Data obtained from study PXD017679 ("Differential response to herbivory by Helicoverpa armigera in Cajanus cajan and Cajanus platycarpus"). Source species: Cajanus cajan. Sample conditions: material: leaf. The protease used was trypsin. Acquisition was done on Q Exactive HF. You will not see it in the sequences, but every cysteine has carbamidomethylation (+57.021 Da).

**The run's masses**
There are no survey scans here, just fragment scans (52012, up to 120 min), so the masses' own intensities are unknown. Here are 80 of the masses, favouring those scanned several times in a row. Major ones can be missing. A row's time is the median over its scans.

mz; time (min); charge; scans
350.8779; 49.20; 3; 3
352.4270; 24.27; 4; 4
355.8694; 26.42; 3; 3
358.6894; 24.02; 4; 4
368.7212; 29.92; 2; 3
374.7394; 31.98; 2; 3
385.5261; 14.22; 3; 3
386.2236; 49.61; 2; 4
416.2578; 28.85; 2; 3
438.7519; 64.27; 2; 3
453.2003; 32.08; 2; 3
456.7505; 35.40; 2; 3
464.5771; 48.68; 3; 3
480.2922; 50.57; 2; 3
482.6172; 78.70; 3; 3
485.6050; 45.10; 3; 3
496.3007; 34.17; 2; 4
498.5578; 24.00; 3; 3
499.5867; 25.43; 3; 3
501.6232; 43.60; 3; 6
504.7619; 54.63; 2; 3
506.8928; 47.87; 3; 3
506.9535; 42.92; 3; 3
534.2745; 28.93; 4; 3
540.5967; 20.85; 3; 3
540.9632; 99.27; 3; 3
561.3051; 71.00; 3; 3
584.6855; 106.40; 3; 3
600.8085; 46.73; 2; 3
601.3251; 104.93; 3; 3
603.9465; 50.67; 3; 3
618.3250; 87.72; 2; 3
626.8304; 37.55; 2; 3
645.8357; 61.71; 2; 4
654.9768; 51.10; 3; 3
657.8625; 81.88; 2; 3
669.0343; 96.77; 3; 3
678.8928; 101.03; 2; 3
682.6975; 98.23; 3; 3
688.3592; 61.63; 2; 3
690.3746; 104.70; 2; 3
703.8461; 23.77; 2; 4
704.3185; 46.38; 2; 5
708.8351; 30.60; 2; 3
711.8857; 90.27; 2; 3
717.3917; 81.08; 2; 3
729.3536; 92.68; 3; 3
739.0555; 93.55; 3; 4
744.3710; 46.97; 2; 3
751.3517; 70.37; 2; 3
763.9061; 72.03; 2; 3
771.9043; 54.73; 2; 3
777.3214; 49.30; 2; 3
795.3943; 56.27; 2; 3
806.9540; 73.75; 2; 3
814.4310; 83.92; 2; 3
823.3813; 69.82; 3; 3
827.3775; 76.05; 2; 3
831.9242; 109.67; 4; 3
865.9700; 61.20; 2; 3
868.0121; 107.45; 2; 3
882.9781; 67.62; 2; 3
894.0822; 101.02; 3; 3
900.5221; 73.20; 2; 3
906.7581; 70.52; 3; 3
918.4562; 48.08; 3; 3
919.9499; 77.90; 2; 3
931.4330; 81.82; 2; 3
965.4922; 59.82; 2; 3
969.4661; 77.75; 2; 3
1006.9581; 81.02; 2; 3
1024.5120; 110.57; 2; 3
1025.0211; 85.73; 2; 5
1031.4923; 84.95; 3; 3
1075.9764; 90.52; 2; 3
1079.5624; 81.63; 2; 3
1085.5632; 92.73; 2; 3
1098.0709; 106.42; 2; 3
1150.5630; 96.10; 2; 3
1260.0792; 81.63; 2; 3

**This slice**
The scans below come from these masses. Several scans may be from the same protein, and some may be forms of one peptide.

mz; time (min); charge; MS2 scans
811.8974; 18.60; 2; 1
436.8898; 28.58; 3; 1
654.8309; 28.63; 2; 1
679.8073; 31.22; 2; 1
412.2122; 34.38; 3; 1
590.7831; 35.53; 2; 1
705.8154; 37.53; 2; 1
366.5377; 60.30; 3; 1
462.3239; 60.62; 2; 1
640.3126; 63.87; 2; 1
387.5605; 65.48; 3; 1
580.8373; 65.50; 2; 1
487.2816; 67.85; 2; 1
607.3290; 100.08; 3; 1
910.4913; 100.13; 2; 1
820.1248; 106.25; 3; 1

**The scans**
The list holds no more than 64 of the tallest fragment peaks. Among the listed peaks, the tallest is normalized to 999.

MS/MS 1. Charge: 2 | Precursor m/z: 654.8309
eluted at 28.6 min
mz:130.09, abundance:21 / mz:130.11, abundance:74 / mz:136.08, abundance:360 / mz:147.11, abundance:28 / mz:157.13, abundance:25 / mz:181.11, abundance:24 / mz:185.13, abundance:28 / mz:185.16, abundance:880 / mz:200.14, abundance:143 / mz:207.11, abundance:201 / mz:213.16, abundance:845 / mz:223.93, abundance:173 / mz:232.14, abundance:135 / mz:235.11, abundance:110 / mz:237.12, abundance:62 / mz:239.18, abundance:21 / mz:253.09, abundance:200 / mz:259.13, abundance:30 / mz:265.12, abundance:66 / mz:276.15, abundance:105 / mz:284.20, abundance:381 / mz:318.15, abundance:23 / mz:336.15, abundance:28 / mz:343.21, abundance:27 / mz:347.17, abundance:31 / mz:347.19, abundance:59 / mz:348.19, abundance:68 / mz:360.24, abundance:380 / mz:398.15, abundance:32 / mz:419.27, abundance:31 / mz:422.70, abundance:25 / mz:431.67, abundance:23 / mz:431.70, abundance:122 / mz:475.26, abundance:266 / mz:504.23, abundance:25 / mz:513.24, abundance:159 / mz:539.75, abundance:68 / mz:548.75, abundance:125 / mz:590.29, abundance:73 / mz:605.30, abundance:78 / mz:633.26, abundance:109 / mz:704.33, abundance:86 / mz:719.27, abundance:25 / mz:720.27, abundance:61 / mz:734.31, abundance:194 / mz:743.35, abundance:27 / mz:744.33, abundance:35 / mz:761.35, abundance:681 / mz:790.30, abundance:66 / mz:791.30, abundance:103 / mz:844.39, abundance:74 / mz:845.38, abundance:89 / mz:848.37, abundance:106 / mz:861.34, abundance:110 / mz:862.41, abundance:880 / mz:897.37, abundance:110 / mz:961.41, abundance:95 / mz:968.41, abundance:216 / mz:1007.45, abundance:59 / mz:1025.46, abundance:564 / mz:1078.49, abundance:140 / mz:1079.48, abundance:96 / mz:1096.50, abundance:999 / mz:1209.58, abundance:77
Match: VLAYTGNDDGRK
P(correct): 99%
Interpreted peaks:
130.09,y1-17
136.08,Imm-Y
147.11,y1
157.13,LA-28 internal
185.13,LA internal
185.16,a2
207.11,AY-28 internal
213.16,b2
235.11,AY internal
237.12,YT-28 internal
265.12,YT internal
284.20,b3
318.15,AYT-18 internal
336.15,AYT internal
343.21,y3-17
348.19,LAY internal
360.24,y3
422.70,y8-18^2
431.70,y8^2
475.26,y4
504.23,y9-18^2
513.24,y9^2
539.75,y10-18^2
548.75,y10^2
590.29,y5
605.30,y11^2
704.33,y6
743.35,y7-18
744.33,y7-17
761.35,y7
844.39,y8-18
845.38,y8-17
862.41,y8
1007.45,y9-18
1025.46,y9
1078.49,y10-18
1079.48,y10-17
1096.50,y10
1209.58,y11

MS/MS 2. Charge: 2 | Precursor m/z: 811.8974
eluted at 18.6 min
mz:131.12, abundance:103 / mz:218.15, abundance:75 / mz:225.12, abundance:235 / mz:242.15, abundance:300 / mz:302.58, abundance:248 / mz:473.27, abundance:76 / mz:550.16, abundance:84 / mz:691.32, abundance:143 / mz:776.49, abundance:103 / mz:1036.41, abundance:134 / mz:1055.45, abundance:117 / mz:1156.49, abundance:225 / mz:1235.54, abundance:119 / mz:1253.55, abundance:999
Match: LQKPTSTSESGSSDAK
P(correct): 90%
Interpreted peaks:
218.15,y2
225.12,b2-17
242.15,b2
691.32,y14^2
1055.45,y11
1156.49,y12
1235.54,y13-18
1253.55,y13

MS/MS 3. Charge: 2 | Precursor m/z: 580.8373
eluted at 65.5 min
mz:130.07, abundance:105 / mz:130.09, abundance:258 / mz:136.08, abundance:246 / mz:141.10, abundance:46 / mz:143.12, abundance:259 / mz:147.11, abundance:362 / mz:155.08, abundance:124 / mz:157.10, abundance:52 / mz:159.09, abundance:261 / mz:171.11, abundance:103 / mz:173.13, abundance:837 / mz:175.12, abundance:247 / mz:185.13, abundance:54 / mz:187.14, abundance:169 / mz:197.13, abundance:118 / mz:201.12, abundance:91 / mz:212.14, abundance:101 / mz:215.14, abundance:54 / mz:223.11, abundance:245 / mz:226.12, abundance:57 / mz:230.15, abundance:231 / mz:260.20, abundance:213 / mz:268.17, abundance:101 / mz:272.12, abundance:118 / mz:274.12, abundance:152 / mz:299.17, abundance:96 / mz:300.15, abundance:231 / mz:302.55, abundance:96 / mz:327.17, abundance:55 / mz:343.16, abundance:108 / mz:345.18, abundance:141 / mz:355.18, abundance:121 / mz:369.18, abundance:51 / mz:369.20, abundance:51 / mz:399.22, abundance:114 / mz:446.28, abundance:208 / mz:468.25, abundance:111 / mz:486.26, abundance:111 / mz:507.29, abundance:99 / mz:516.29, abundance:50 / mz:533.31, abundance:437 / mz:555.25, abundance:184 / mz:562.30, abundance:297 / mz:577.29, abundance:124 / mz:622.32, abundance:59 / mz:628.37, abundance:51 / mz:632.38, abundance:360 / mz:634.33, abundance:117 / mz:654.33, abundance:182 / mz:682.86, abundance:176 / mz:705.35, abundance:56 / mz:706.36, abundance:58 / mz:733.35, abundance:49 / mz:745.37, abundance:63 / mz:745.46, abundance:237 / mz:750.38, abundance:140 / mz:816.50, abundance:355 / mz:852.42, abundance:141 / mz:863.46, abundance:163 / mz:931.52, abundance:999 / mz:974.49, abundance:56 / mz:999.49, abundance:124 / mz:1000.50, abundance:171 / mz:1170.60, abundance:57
Match: TKDAIVSWIK
P(correct): 99%
Interpreted peaks:
130.09,y1-17
147.11,y1
159.09,Imm-W
212.14,b2-18
230.15,b2
260.20,y2
300.15,DAI internal
327.17,b3-18
345.18,b3
399.22,DAIV internal
446.28,y3
516.29,y4-17
533.31,y4
628.37,b6
632.38,y5
745.46,y6
816.50,y7
931.52,y8
Likely co-fragmented peptide: SISSPPGLFFQHAGHR (3+, m/z 579.97): y1 175.12, b2 201.12, y3 369.20, y5 577.29, y6 705.35, y7 852.42, y8 999.49

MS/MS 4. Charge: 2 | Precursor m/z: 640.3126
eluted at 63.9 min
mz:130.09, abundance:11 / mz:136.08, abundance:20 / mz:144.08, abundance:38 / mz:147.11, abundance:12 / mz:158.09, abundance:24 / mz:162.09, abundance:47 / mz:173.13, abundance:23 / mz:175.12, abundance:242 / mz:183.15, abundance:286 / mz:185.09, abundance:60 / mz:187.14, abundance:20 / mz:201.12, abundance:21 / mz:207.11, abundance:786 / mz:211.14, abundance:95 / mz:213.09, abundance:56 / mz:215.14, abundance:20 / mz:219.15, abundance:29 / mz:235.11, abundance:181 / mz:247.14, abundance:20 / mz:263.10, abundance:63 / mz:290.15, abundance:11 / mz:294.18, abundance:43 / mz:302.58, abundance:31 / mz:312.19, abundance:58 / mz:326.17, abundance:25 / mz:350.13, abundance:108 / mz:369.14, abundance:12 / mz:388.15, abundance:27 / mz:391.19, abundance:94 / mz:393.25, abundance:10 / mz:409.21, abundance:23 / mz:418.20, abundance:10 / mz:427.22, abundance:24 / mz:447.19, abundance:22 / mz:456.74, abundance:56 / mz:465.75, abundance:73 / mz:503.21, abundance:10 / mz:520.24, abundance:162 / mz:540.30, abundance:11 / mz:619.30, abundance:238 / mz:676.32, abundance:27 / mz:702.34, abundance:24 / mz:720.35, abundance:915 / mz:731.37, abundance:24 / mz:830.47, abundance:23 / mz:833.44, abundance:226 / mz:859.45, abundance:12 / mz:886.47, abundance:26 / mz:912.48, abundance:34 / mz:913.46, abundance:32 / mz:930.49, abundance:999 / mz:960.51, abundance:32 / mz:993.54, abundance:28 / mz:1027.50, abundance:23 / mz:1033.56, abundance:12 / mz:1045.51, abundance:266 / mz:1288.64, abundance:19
Match: SFDPITVETDR
P(correct): 99%
Interpreted peaks:
158.09,y1-17
173.13,TV-28 internal
175.12,y1
183.15,PI-28 internal
185.09,DP-28 internal
187.14,IT-28 internal
201.12,TV internal
207.11,a2
211.14,PI internal
213.09,DP internal
215.14,IT internal
235.11,b2
263.10,FD internal
290.15,y2
294.18,PIT-18 internal
312.19,PIT internal
326.17,DPI internal
350.13,b3
391.19,y3
427.22,DPIT internal
447.19,b4
456.74,y8-18^2
465.75,y8^2
503.21,y4-17
520.24,y4
540.30,PITVE internal
619.30,y5
702.34,y6-18
720.35,y6
833.44,y7
912.48,y8-18
913.46,y8-17
930.49,y8
1027.50,y9-18
1045.51,y9

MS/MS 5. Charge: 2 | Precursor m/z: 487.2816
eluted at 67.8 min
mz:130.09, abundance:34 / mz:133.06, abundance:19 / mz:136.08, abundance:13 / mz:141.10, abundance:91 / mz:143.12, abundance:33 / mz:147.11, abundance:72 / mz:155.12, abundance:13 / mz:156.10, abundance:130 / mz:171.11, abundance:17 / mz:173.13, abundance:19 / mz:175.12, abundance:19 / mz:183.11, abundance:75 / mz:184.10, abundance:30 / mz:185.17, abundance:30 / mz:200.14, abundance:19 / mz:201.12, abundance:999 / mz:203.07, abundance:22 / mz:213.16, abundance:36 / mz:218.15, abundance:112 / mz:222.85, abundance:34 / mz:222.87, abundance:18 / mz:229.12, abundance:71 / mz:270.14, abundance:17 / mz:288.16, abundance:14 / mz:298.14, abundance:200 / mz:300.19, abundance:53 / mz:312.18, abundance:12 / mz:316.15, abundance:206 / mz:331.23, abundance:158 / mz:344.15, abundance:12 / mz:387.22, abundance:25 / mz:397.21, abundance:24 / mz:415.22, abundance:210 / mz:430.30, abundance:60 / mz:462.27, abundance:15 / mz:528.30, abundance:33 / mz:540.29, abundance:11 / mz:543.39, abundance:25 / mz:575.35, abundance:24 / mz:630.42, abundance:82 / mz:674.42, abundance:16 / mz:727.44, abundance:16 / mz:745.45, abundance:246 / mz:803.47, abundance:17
Match: DIDSLVIAK
P(correct): 99%
Interpreted peaks:
130.09,y1-17
147.11,y1
185.17,LV-28 internal
200.14,y2-18
201.12,a2
203.07,DS internal
213.16,LV internal
218.15,y2
229.12,b2
300.19,SLV internal
316.15,a3
331.23,y3
344.15,b3
415.22,DSLV internal
430.30,y4
543.39,y5
630.42,y6
727.44,y7-18
745.45,y7

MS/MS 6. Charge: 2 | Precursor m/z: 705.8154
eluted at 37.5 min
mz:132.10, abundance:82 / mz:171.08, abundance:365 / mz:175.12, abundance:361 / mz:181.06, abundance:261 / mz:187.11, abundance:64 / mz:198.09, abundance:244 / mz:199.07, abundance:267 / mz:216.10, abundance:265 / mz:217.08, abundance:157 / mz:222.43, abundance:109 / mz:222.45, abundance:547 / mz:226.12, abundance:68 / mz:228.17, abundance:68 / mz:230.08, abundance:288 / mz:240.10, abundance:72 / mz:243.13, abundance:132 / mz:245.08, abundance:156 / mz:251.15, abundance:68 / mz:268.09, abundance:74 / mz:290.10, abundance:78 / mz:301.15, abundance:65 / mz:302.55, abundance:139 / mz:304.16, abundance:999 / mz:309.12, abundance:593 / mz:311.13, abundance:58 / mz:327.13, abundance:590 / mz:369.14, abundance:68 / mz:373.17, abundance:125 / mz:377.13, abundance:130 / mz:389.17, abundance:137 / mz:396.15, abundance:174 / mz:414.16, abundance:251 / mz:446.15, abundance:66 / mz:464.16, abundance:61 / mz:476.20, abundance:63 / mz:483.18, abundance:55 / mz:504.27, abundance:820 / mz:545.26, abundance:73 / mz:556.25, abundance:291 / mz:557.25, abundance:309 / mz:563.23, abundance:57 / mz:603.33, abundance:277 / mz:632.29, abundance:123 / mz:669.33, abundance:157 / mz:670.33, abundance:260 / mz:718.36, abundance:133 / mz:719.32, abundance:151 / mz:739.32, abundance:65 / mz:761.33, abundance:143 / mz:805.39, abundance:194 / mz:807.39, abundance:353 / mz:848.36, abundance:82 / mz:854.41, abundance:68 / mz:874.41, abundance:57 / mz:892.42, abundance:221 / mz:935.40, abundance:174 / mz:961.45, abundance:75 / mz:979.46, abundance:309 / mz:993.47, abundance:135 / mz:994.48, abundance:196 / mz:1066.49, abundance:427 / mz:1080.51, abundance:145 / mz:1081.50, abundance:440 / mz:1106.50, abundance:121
Match: ESQSSSSDVKDEL
P(correct): 99%
Interpreted peaks:
132.10,y1
199.07,b2-18
217.08,b2
243.13,y2-18
290.10,SSD internal
327.13,b3-18
373.17,KDE internal
377.13,SSSD internal
389.17,SSDV internal
414.16,b4-18
504.27,y4
603.33,y5
632.29,y12-18^2
718.36,y6
805.39,y7
874.41,y8-18
892.42,y8
961.45,y9-18
979.46,y9
1066.49,y10
Likely co-fragmented peptide: GGDVSWHIHDER (2+, m/z 704.32): y1 175.12, b3 230.08, y2 304.16, y4 556.25, y5 669.33, b7 739.32

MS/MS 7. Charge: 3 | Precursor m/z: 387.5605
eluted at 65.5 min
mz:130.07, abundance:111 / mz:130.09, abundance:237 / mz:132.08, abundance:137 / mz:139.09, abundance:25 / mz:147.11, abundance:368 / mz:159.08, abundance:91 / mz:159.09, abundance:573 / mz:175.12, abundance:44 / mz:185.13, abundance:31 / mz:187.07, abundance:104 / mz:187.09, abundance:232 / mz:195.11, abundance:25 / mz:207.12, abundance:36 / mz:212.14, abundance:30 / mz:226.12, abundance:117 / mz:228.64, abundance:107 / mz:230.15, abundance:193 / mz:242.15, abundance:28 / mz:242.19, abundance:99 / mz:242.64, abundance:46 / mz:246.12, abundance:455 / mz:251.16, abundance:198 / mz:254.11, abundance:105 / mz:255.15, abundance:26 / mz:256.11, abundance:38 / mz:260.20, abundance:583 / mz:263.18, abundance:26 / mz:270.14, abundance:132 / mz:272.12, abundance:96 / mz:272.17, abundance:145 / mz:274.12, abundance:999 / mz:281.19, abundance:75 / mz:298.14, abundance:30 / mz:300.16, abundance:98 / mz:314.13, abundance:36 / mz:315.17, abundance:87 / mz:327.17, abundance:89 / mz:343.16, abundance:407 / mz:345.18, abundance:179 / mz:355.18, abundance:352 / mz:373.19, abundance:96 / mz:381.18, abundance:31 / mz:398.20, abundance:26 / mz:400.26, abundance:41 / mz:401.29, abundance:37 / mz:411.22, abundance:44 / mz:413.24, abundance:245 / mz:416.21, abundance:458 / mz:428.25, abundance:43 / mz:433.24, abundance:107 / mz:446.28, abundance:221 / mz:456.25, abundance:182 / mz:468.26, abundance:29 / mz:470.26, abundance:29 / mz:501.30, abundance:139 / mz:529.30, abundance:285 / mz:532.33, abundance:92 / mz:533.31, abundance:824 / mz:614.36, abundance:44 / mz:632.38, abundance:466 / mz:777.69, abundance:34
Same neutral mass as scan 3, in a different charge state and at about the same time. Recurring here: that scan's b2, b3, y1, y2, y3, y4 and y5.
Match: TKDAIVSWIK
P(correct): 99%
Interpreted peaks:
130.09,y1-17
147.11,y1
159.08,DA-28 internal
159.09,Imm-W
185.13,AI internal
187.07,DA internal
212.14,b2-18
230.15,b2
242.19,y2-18
246.12,SW-28 internal
256.11,SW-18 internal
260.20,y2
274.12,SW internal
300.16,DAI internal
315.17,KDA internal
327.17,b3-18
345.18,b3
355.18,VSW-18 internal
373.19,VSW internal
398.20,b4-18
416.21,b4
428.25,KDAI internal
446.28,y3
501.30,a5
529.30,b5
533.31,y4
614.36,y5-18
632.38,y5

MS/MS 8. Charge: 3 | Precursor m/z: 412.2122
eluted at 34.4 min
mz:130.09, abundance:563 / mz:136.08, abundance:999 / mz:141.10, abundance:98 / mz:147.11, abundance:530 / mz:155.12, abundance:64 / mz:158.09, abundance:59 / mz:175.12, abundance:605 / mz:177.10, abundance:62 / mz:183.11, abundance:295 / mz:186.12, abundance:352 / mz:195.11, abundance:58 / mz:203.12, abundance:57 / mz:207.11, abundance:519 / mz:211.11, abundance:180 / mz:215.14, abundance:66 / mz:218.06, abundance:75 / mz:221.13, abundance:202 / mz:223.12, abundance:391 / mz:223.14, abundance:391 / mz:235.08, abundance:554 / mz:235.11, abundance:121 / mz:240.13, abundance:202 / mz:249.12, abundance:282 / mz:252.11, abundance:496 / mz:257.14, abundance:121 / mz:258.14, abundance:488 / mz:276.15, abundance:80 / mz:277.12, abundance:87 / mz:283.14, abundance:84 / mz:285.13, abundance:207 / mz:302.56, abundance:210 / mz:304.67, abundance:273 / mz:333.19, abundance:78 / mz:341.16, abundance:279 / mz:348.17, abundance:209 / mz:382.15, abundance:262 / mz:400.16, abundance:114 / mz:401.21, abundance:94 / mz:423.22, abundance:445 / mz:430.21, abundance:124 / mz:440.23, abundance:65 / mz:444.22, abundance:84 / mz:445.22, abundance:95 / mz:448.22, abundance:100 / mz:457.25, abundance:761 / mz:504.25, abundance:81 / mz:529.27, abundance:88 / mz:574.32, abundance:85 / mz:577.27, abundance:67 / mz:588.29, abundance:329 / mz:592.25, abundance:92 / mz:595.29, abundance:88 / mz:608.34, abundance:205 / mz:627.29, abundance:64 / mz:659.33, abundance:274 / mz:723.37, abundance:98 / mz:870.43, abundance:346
Match: LNHFDGKFEK
P(correct): 99%
Interpreted peaks:
130.09,y1-17
147.11,y1
211.11,b2-17
258.14,y2-18
276.15,y2
304.67,y5^2
333.19,GKF internal
348.17,b3-17
400.16,HFD internal
423.22,y3
448.22,FDGK internal
504.25,y8^2
608.34,y5
627.29,b5
723.37,y6
870.43,y7

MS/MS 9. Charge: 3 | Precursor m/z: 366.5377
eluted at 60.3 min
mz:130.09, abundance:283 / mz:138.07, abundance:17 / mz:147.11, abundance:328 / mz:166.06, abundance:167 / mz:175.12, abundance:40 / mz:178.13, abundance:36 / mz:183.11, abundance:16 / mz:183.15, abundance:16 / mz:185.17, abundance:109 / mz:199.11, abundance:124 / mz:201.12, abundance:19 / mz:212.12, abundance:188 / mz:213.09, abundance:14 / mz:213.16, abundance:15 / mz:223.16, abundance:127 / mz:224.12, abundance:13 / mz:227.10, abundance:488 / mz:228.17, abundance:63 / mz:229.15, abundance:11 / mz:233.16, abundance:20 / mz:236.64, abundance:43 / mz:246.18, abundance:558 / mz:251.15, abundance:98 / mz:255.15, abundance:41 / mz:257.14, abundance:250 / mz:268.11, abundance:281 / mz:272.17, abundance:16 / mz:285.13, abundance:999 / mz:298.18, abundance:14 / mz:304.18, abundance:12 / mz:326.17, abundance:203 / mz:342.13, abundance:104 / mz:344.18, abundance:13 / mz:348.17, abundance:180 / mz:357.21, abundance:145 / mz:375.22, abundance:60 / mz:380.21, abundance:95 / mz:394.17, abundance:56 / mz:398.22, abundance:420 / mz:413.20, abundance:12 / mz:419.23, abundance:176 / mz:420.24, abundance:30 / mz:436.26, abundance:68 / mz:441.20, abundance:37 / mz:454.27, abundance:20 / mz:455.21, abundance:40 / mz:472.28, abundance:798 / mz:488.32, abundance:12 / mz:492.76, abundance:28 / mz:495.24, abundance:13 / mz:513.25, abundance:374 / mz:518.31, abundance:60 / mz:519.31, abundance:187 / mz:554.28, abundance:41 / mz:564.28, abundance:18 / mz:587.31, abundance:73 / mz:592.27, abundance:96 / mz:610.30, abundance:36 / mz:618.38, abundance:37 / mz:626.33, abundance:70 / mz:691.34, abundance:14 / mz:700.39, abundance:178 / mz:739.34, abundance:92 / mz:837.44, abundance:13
Match: LFHIDPEVK
P(correct): 99%
Interpreted peaks:
130.09,y1-17
147.11,y1
199.11,PE-28 internal
213.09,DP internal
223.16,HI-28 internal
227.10,PE internal
228.17,y2-18
229.15,y2-17
233.16,a2
236.64,y4^2
246.18,y2
251.15,HI internal
257.14,FH-28 internal
285.13,FH internal
326.17,IDP internal
342.13,DPE internal
357.21,y3-18
375.22,y3
380.21,b3-18
398.22,b3
419.23,y7^2
441.20,DPEV internal
454.27,y4-18
455.21,IDPE internal
472.28,y4
492.76,y8^2
513.25,FHID internal
587.31,y5
626.33,b5
700.39,y6
837.44,y7

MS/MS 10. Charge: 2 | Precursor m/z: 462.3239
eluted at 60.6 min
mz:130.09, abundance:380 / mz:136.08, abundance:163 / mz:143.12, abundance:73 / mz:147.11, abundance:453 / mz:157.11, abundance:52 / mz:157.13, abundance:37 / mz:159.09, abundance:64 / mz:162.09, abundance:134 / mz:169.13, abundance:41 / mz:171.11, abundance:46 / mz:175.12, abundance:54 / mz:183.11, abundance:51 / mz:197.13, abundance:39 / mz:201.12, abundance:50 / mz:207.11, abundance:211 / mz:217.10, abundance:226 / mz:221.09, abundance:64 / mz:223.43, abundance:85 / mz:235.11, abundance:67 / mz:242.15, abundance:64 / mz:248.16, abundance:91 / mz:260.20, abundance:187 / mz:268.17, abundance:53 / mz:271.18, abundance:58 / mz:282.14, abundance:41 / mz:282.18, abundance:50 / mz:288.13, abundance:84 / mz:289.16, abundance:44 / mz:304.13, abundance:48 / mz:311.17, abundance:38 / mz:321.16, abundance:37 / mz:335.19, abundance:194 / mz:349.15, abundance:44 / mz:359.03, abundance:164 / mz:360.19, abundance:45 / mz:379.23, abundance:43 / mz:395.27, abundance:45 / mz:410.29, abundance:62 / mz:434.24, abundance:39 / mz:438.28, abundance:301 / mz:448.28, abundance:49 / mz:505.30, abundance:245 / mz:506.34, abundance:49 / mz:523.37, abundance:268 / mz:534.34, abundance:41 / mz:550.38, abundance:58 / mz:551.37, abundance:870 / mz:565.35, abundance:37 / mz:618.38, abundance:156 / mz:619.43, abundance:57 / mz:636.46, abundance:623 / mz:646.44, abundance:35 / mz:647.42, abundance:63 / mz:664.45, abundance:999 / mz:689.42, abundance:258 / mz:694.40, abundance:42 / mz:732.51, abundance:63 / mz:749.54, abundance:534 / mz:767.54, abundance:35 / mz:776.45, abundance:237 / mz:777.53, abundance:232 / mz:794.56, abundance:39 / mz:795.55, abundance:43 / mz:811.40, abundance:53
Match: RPALILLK
P(correct): 50%
Not ruled out: RPALILIK (confidence 50%)
The I/L forms fit the peaks equally well.
Interpreted peaks (top candidate):
130.09,y1-17
147.11,y1
260.20,y2
282.18,PAL internal
395.27,PALI internal
410.29,a4
438.28,b4
523.37,a5
534.34,b5-17
551.37,b5
636.46,a6
646.44,b6-18
647.42,b6-17
664.45,b6
749.54,a7
767.54,y7
777.53,b7

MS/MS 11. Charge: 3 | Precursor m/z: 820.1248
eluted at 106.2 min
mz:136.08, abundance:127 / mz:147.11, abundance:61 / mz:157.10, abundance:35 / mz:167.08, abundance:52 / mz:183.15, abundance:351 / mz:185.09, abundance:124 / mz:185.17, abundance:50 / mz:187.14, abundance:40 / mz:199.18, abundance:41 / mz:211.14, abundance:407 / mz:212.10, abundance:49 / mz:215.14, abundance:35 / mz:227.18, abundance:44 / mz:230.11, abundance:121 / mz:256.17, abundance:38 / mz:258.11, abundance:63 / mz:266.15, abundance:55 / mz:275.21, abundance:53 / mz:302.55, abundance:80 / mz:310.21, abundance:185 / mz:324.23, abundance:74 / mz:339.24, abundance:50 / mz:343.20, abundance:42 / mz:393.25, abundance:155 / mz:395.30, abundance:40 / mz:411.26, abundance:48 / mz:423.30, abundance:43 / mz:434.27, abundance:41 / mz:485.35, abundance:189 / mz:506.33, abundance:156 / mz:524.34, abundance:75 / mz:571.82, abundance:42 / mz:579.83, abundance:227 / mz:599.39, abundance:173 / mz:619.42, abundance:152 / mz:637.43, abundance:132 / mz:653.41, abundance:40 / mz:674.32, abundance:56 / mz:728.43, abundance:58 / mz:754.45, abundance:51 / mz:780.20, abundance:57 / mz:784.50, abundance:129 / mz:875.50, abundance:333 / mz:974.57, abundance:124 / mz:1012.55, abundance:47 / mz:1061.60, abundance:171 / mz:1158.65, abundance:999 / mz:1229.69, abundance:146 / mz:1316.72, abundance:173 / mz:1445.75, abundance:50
Match: LPLVTIFTQESAPSVFENPIKK
P(correct): 99%
Interpreted peaks:
147.11,y1
157.10,PS-28 internal
167.08,PS-18 internal
183.15,a2
185.09,PS internal
187.14,TI-28 internal
211.14,b2
212.10,NP internal
215.14,TI internal
230.11,TQ internal
258.11,QE internal
275.21,y2
310.21,PLV internal
324.23,b3
339.24,PIK internal
395.30,a4
411.26,PLVT internal
423.30,b4
485.35,y4
506.33,b5-18
524.34,b5
579.83,y10^2
599.39,y5
619.42,b6-18
637.43,b6
674.32,PSVFEN internal
728.43,y6
784.50,b7
875.50,y7
974.57,y8
1061.60,y9
1158.65,y10
1316.72,y12

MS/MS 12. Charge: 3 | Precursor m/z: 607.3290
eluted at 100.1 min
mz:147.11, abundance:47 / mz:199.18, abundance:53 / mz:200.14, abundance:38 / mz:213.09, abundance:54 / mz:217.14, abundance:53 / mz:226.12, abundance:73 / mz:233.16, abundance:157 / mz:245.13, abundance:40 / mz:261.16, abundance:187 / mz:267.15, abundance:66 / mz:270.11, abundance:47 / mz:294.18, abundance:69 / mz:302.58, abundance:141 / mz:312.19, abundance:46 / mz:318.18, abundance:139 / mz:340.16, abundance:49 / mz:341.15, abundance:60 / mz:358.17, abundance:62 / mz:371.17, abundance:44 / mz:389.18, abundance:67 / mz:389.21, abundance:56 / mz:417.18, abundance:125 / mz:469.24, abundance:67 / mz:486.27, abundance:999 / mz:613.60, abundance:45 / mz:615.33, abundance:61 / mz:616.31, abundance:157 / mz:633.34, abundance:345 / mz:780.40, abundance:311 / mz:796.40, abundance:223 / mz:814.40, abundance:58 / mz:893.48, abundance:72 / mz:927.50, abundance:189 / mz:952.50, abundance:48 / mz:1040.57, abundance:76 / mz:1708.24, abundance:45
Match: AKPDGFPTLLFFPAGNK
P(correct): 99%
Interpreted peaks:
147.11,y1
200.14,b2
213.09,PD internal
226.12,b5-18^2
245.13,FP internal
261.16,y2
270.11,PDG internal
294.18,PTL-18 internal
312.19,PTL internal
318.18,y3
340.16,PAGN internal
389.21,y4
417.18,PDGF internal
469.24,b5
486.27,y5
616.31,b6
633.34,y6
780.40,y7
796.40,b8-18
814.40,b8
893.48,y8
927.50,b9
1040.57,b10

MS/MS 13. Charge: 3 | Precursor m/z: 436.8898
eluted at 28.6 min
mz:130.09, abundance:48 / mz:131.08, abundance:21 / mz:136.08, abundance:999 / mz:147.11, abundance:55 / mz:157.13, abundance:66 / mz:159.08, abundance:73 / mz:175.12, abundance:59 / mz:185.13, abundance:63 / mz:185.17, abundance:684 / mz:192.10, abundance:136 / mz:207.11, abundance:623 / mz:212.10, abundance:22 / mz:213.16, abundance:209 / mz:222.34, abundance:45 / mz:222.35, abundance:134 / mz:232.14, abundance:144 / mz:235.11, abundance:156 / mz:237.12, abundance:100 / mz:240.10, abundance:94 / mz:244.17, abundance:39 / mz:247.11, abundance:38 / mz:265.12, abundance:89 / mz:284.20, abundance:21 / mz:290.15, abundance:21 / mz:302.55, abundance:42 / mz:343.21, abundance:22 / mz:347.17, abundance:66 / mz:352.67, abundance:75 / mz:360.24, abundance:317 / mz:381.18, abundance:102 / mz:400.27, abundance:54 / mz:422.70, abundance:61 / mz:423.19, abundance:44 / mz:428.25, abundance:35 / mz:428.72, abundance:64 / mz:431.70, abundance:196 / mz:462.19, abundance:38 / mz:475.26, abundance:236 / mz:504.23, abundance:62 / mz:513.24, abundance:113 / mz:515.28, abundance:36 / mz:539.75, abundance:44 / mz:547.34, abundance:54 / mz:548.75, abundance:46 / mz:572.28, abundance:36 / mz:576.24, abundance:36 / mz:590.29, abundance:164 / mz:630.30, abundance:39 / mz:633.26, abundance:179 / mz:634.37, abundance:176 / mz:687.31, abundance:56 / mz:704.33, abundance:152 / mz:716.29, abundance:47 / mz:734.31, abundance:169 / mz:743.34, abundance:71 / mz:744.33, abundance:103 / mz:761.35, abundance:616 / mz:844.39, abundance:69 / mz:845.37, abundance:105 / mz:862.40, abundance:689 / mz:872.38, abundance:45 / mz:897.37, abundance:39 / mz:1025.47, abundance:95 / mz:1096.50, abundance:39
The same neutral mass as scan 1, at another charge and at about the same time. The peaks in common include scan 1's y6, y7, y8, y8^2, y9, y9^2, y10 and y10^2.
Match: VLAYTGNDDGRK
P(correct): 99%
Interpreted peaks:
130.09,y1-17
131.08,TG-28 internal
136.08,Imm-Y
147.11,y1
157.13,LA-28 internal
159.08,TG internal
185.13,LA internal
185.17,a2
207.11,AY-28 internal
213.16,b2
235.11,AY internal
237.12,YT-28 internal
247.11,YT-18 internal
265.12,YT internal
284.20,b3
343.21,y3-17
352.67,y6^2
360.24,y3
381.18,y7^2
422.70,y8-18^2
423.19,y8-17^2
431.70,y8^2
475.26,y4
504.23,y9-18^2
513.24,y9^2
539.75,y10-18^2
548.75,y10^2
572.28,y5-18
590.29,y5
687.31,y6-17
704.33,y6
743.34,y7-18
744.33,y7-17
761.35,y7
844.39,y8-18
845.37,y8-17
862.40,y8
1025.47,y9
1096.50,y10

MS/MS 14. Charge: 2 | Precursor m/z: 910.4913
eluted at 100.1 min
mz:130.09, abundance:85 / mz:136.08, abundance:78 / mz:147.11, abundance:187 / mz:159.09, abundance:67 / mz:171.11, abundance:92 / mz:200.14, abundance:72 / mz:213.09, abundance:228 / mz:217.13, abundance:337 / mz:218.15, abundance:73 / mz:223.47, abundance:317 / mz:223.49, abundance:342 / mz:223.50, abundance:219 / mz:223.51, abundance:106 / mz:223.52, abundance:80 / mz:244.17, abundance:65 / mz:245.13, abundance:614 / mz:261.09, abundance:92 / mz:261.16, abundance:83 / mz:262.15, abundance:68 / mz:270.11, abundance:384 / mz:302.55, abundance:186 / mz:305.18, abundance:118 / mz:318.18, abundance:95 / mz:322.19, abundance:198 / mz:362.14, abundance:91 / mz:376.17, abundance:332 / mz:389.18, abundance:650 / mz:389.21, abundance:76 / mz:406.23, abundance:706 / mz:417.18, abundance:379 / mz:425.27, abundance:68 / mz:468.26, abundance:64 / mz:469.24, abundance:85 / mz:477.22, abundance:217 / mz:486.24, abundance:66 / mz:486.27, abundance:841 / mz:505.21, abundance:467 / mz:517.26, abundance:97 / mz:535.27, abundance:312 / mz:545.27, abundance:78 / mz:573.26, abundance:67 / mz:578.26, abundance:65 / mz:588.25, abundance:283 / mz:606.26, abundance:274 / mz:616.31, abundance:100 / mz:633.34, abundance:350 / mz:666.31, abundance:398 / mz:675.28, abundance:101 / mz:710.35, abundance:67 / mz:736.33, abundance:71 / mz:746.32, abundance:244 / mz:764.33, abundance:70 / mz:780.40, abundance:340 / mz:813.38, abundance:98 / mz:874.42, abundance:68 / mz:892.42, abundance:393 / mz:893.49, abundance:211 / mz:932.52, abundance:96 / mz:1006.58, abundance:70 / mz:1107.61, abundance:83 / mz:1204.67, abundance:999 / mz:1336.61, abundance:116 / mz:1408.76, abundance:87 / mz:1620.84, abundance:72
The same neutral mass as scan 12, at another charge and at about the same time. Shared peaks include that scan's y1, y2, y3, y4, y5, y6, y7 and y8.
Match: AKPDGFPTLLFFPAGNK
P(correct): 99%
Interpreted peaks:
130.09,y1-17
147.11,y1
200.14,b2
261.16,y2
270.11,PDG internal
318.18,y3
389.21,y4
417.18,PDGF internal
425.27,PTLL internal
469.24,b5
486.27,y5
616.31,b6
633.34,y6
780.40,y7
893.49,y8
1006.58,y9
1107.61,y10
1204.67,y11
1408.76,y13
1620.84,y15

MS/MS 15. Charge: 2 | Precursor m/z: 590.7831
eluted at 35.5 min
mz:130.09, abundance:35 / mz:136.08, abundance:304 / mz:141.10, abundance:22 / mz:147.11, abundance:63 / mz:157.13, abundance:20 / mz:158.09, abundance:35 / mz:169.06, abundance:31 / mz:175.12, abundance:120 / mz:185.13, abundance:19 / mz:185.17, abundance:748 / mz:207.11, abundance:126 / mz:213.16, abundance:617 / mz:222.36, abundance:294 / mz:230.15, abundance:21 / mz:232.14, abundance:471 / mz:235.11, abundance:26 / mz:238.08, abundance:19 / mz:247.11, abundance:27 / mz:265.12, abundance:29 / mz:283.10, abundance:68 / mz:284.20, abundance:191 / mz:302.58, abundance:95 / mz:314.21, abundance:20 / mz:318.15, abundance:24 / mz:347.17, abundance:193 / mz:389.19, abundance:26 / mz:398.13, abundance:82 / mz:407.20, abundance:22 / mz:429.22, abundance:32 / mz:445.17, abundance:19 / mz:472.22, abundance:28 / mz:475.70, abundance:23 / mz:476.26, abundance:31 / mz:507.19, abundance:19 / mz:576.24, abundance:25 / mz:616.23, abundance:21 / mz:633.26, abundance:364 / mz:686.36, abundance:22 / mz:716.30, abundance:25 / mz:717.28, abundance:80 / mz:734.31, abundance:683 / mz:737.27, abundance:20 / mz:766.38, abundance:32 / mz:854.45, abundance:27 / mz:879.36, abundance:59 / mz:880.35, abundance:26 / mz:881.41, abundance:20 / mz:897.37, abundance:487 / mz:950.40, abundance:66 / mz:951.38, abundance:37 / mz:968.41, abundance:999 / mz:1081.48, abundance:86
Compared with scan 1, this peptide measures about 128.10 Da lighter. The peaks in common include scan 1's b2 and b3. Shifted by that mass: that scan's y3 to 232.14 (y2 here), y4 to 347.17 (y3 here), y6 to 576.24 (y5 here), y7 to 633.26 (y6 here), y8 to 734.31 (y7 here).
Match: VLAYTGNDDGR
P(correct): 99%
Interpreted peaks:
136.08,Imm-Y
157.13,LA-28 internal
158.09,y1-17
175.12,y1
185.13,LA internal
185.17,a2
207.11,AY-28 internal
213.16,b2
232.14,y2
235.11,AY internal
247.11,YT-18 internal
265.12,YT internal
284.20,b3
347.17,y3
445.17,y4-17
475.70,y9-18^2
576.24,y5
616.23,y6-17
633.26,y6
716.30,y7-18
717.28,y7-17
734.31,y7
879.36,y8-18
880.35,y8-17
897.37,y8
950.40,y9-18
951.38,y9-17
968.41,y9
1081.48,y10

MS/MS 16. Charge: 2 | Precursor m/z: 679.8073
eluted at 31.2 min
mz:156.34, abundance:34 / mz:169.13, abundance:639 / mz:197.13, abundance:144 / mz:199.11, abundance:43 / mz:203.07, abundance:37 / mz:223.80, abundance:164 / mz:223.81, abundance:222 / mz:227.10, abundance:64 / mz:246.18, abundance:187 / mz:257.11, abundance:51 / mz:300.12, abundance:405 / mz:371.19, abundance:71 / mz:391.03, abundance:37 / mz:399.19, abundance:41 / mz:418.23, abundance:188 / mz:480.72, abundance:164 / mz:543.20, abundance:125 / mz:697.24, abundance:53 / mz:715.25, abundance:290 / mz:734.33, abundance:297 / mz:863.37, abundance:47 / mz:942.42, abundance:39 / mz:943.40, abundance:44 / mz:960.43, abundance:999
Match: SDPVPESNDGDVK
P(correct): 99%
Interpreted peaks:
169.13,PV-28 internal
197.13,PV internal
199.11,PE-28 internal
203.07,b2
227.10,PE internal
246.18,y2
300.12,b3
371.19,a4
399.19,b4
418.23,y4
480.72,y9^2
543.20,PESND internal
734.33,y7
863.37,y8
942.42,y9-18
943.40,y9-17
960.43,y9

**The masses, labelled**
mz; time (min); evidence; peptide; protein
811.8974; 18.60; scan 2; LQKPTSTSESGSSDAK; Protein disulfide-isomerase (A0A151RCP3)
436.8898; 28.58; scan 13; VLAYTGNDDGRK; Protein disulfide-isomerase (A0A151RCP3)
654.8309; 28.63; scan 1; VLAYTGNDDGRK; Protein disulfide-isomerase (A0A151RCP3)
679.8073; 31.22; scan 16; SDPVPESNDGDVK; Protein disulfide-isomerase (A0A151RCP3)
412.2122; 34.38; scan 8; LNHFDGKFEK; Protein disulfide-isomerase (A0A151RCP3)
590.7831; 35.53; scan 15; VLAYTGNDDGR; Protein disulfide-isomerase (A0A151RCP3)
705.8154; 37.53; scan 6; ESQSSSSDVKDEL; Protein disulfide-isomerase (A0A151RCP3)
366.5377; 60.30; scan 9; LFHIDPEVK; Protein disulfide-isomerase (A0A151RCP3)
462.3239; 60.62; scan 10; RPALILLK (I or L uncertain); Protein disulfide-isomerase (A0A151RCP3)
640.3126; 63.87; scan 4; SFDPITVETDR; Protein disulfide-isomerase (A0A151RCP3)
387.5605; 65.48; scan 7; TKDAIVSWIK; Protein disulfide-isomerase (A0A151RCP3)
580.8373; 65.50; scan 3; TKDAIVSWIK; Protein disulfide-isomerase (A0A151RCP3)
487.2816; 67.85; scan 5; DIDSLVIAK; Protein disulfide-isomerase (A0A151RCP3)
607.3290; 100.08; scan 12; AKPDGFPTLLFFPAGNK; Protein disulfide-isomerase (A0A151RCP3)
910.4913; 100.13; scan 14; AKPDGFPTLLFFPAGNK; Protein disulfide-isomerase (A0A151RCP3)
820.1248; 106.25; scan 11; LPLVTIFTQESAPSVFENPIKK; Protein disulfide-isomerase (A0A151RCP3)

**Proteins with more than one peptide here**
- Scans 1, 2, 3, 4, 5, 6, 7, 8, 9, 10, 11, 12, 13, 14, 15 and 16: 13 peptides of Protein disulfide-isomerase (KK1_038313, A0A151RCP3). These scans cover residues 165-174, 239-255, 261-270, 282-303, 361-372, 402-414, 460-468, 479-506 and 525-553 of its 553 residues.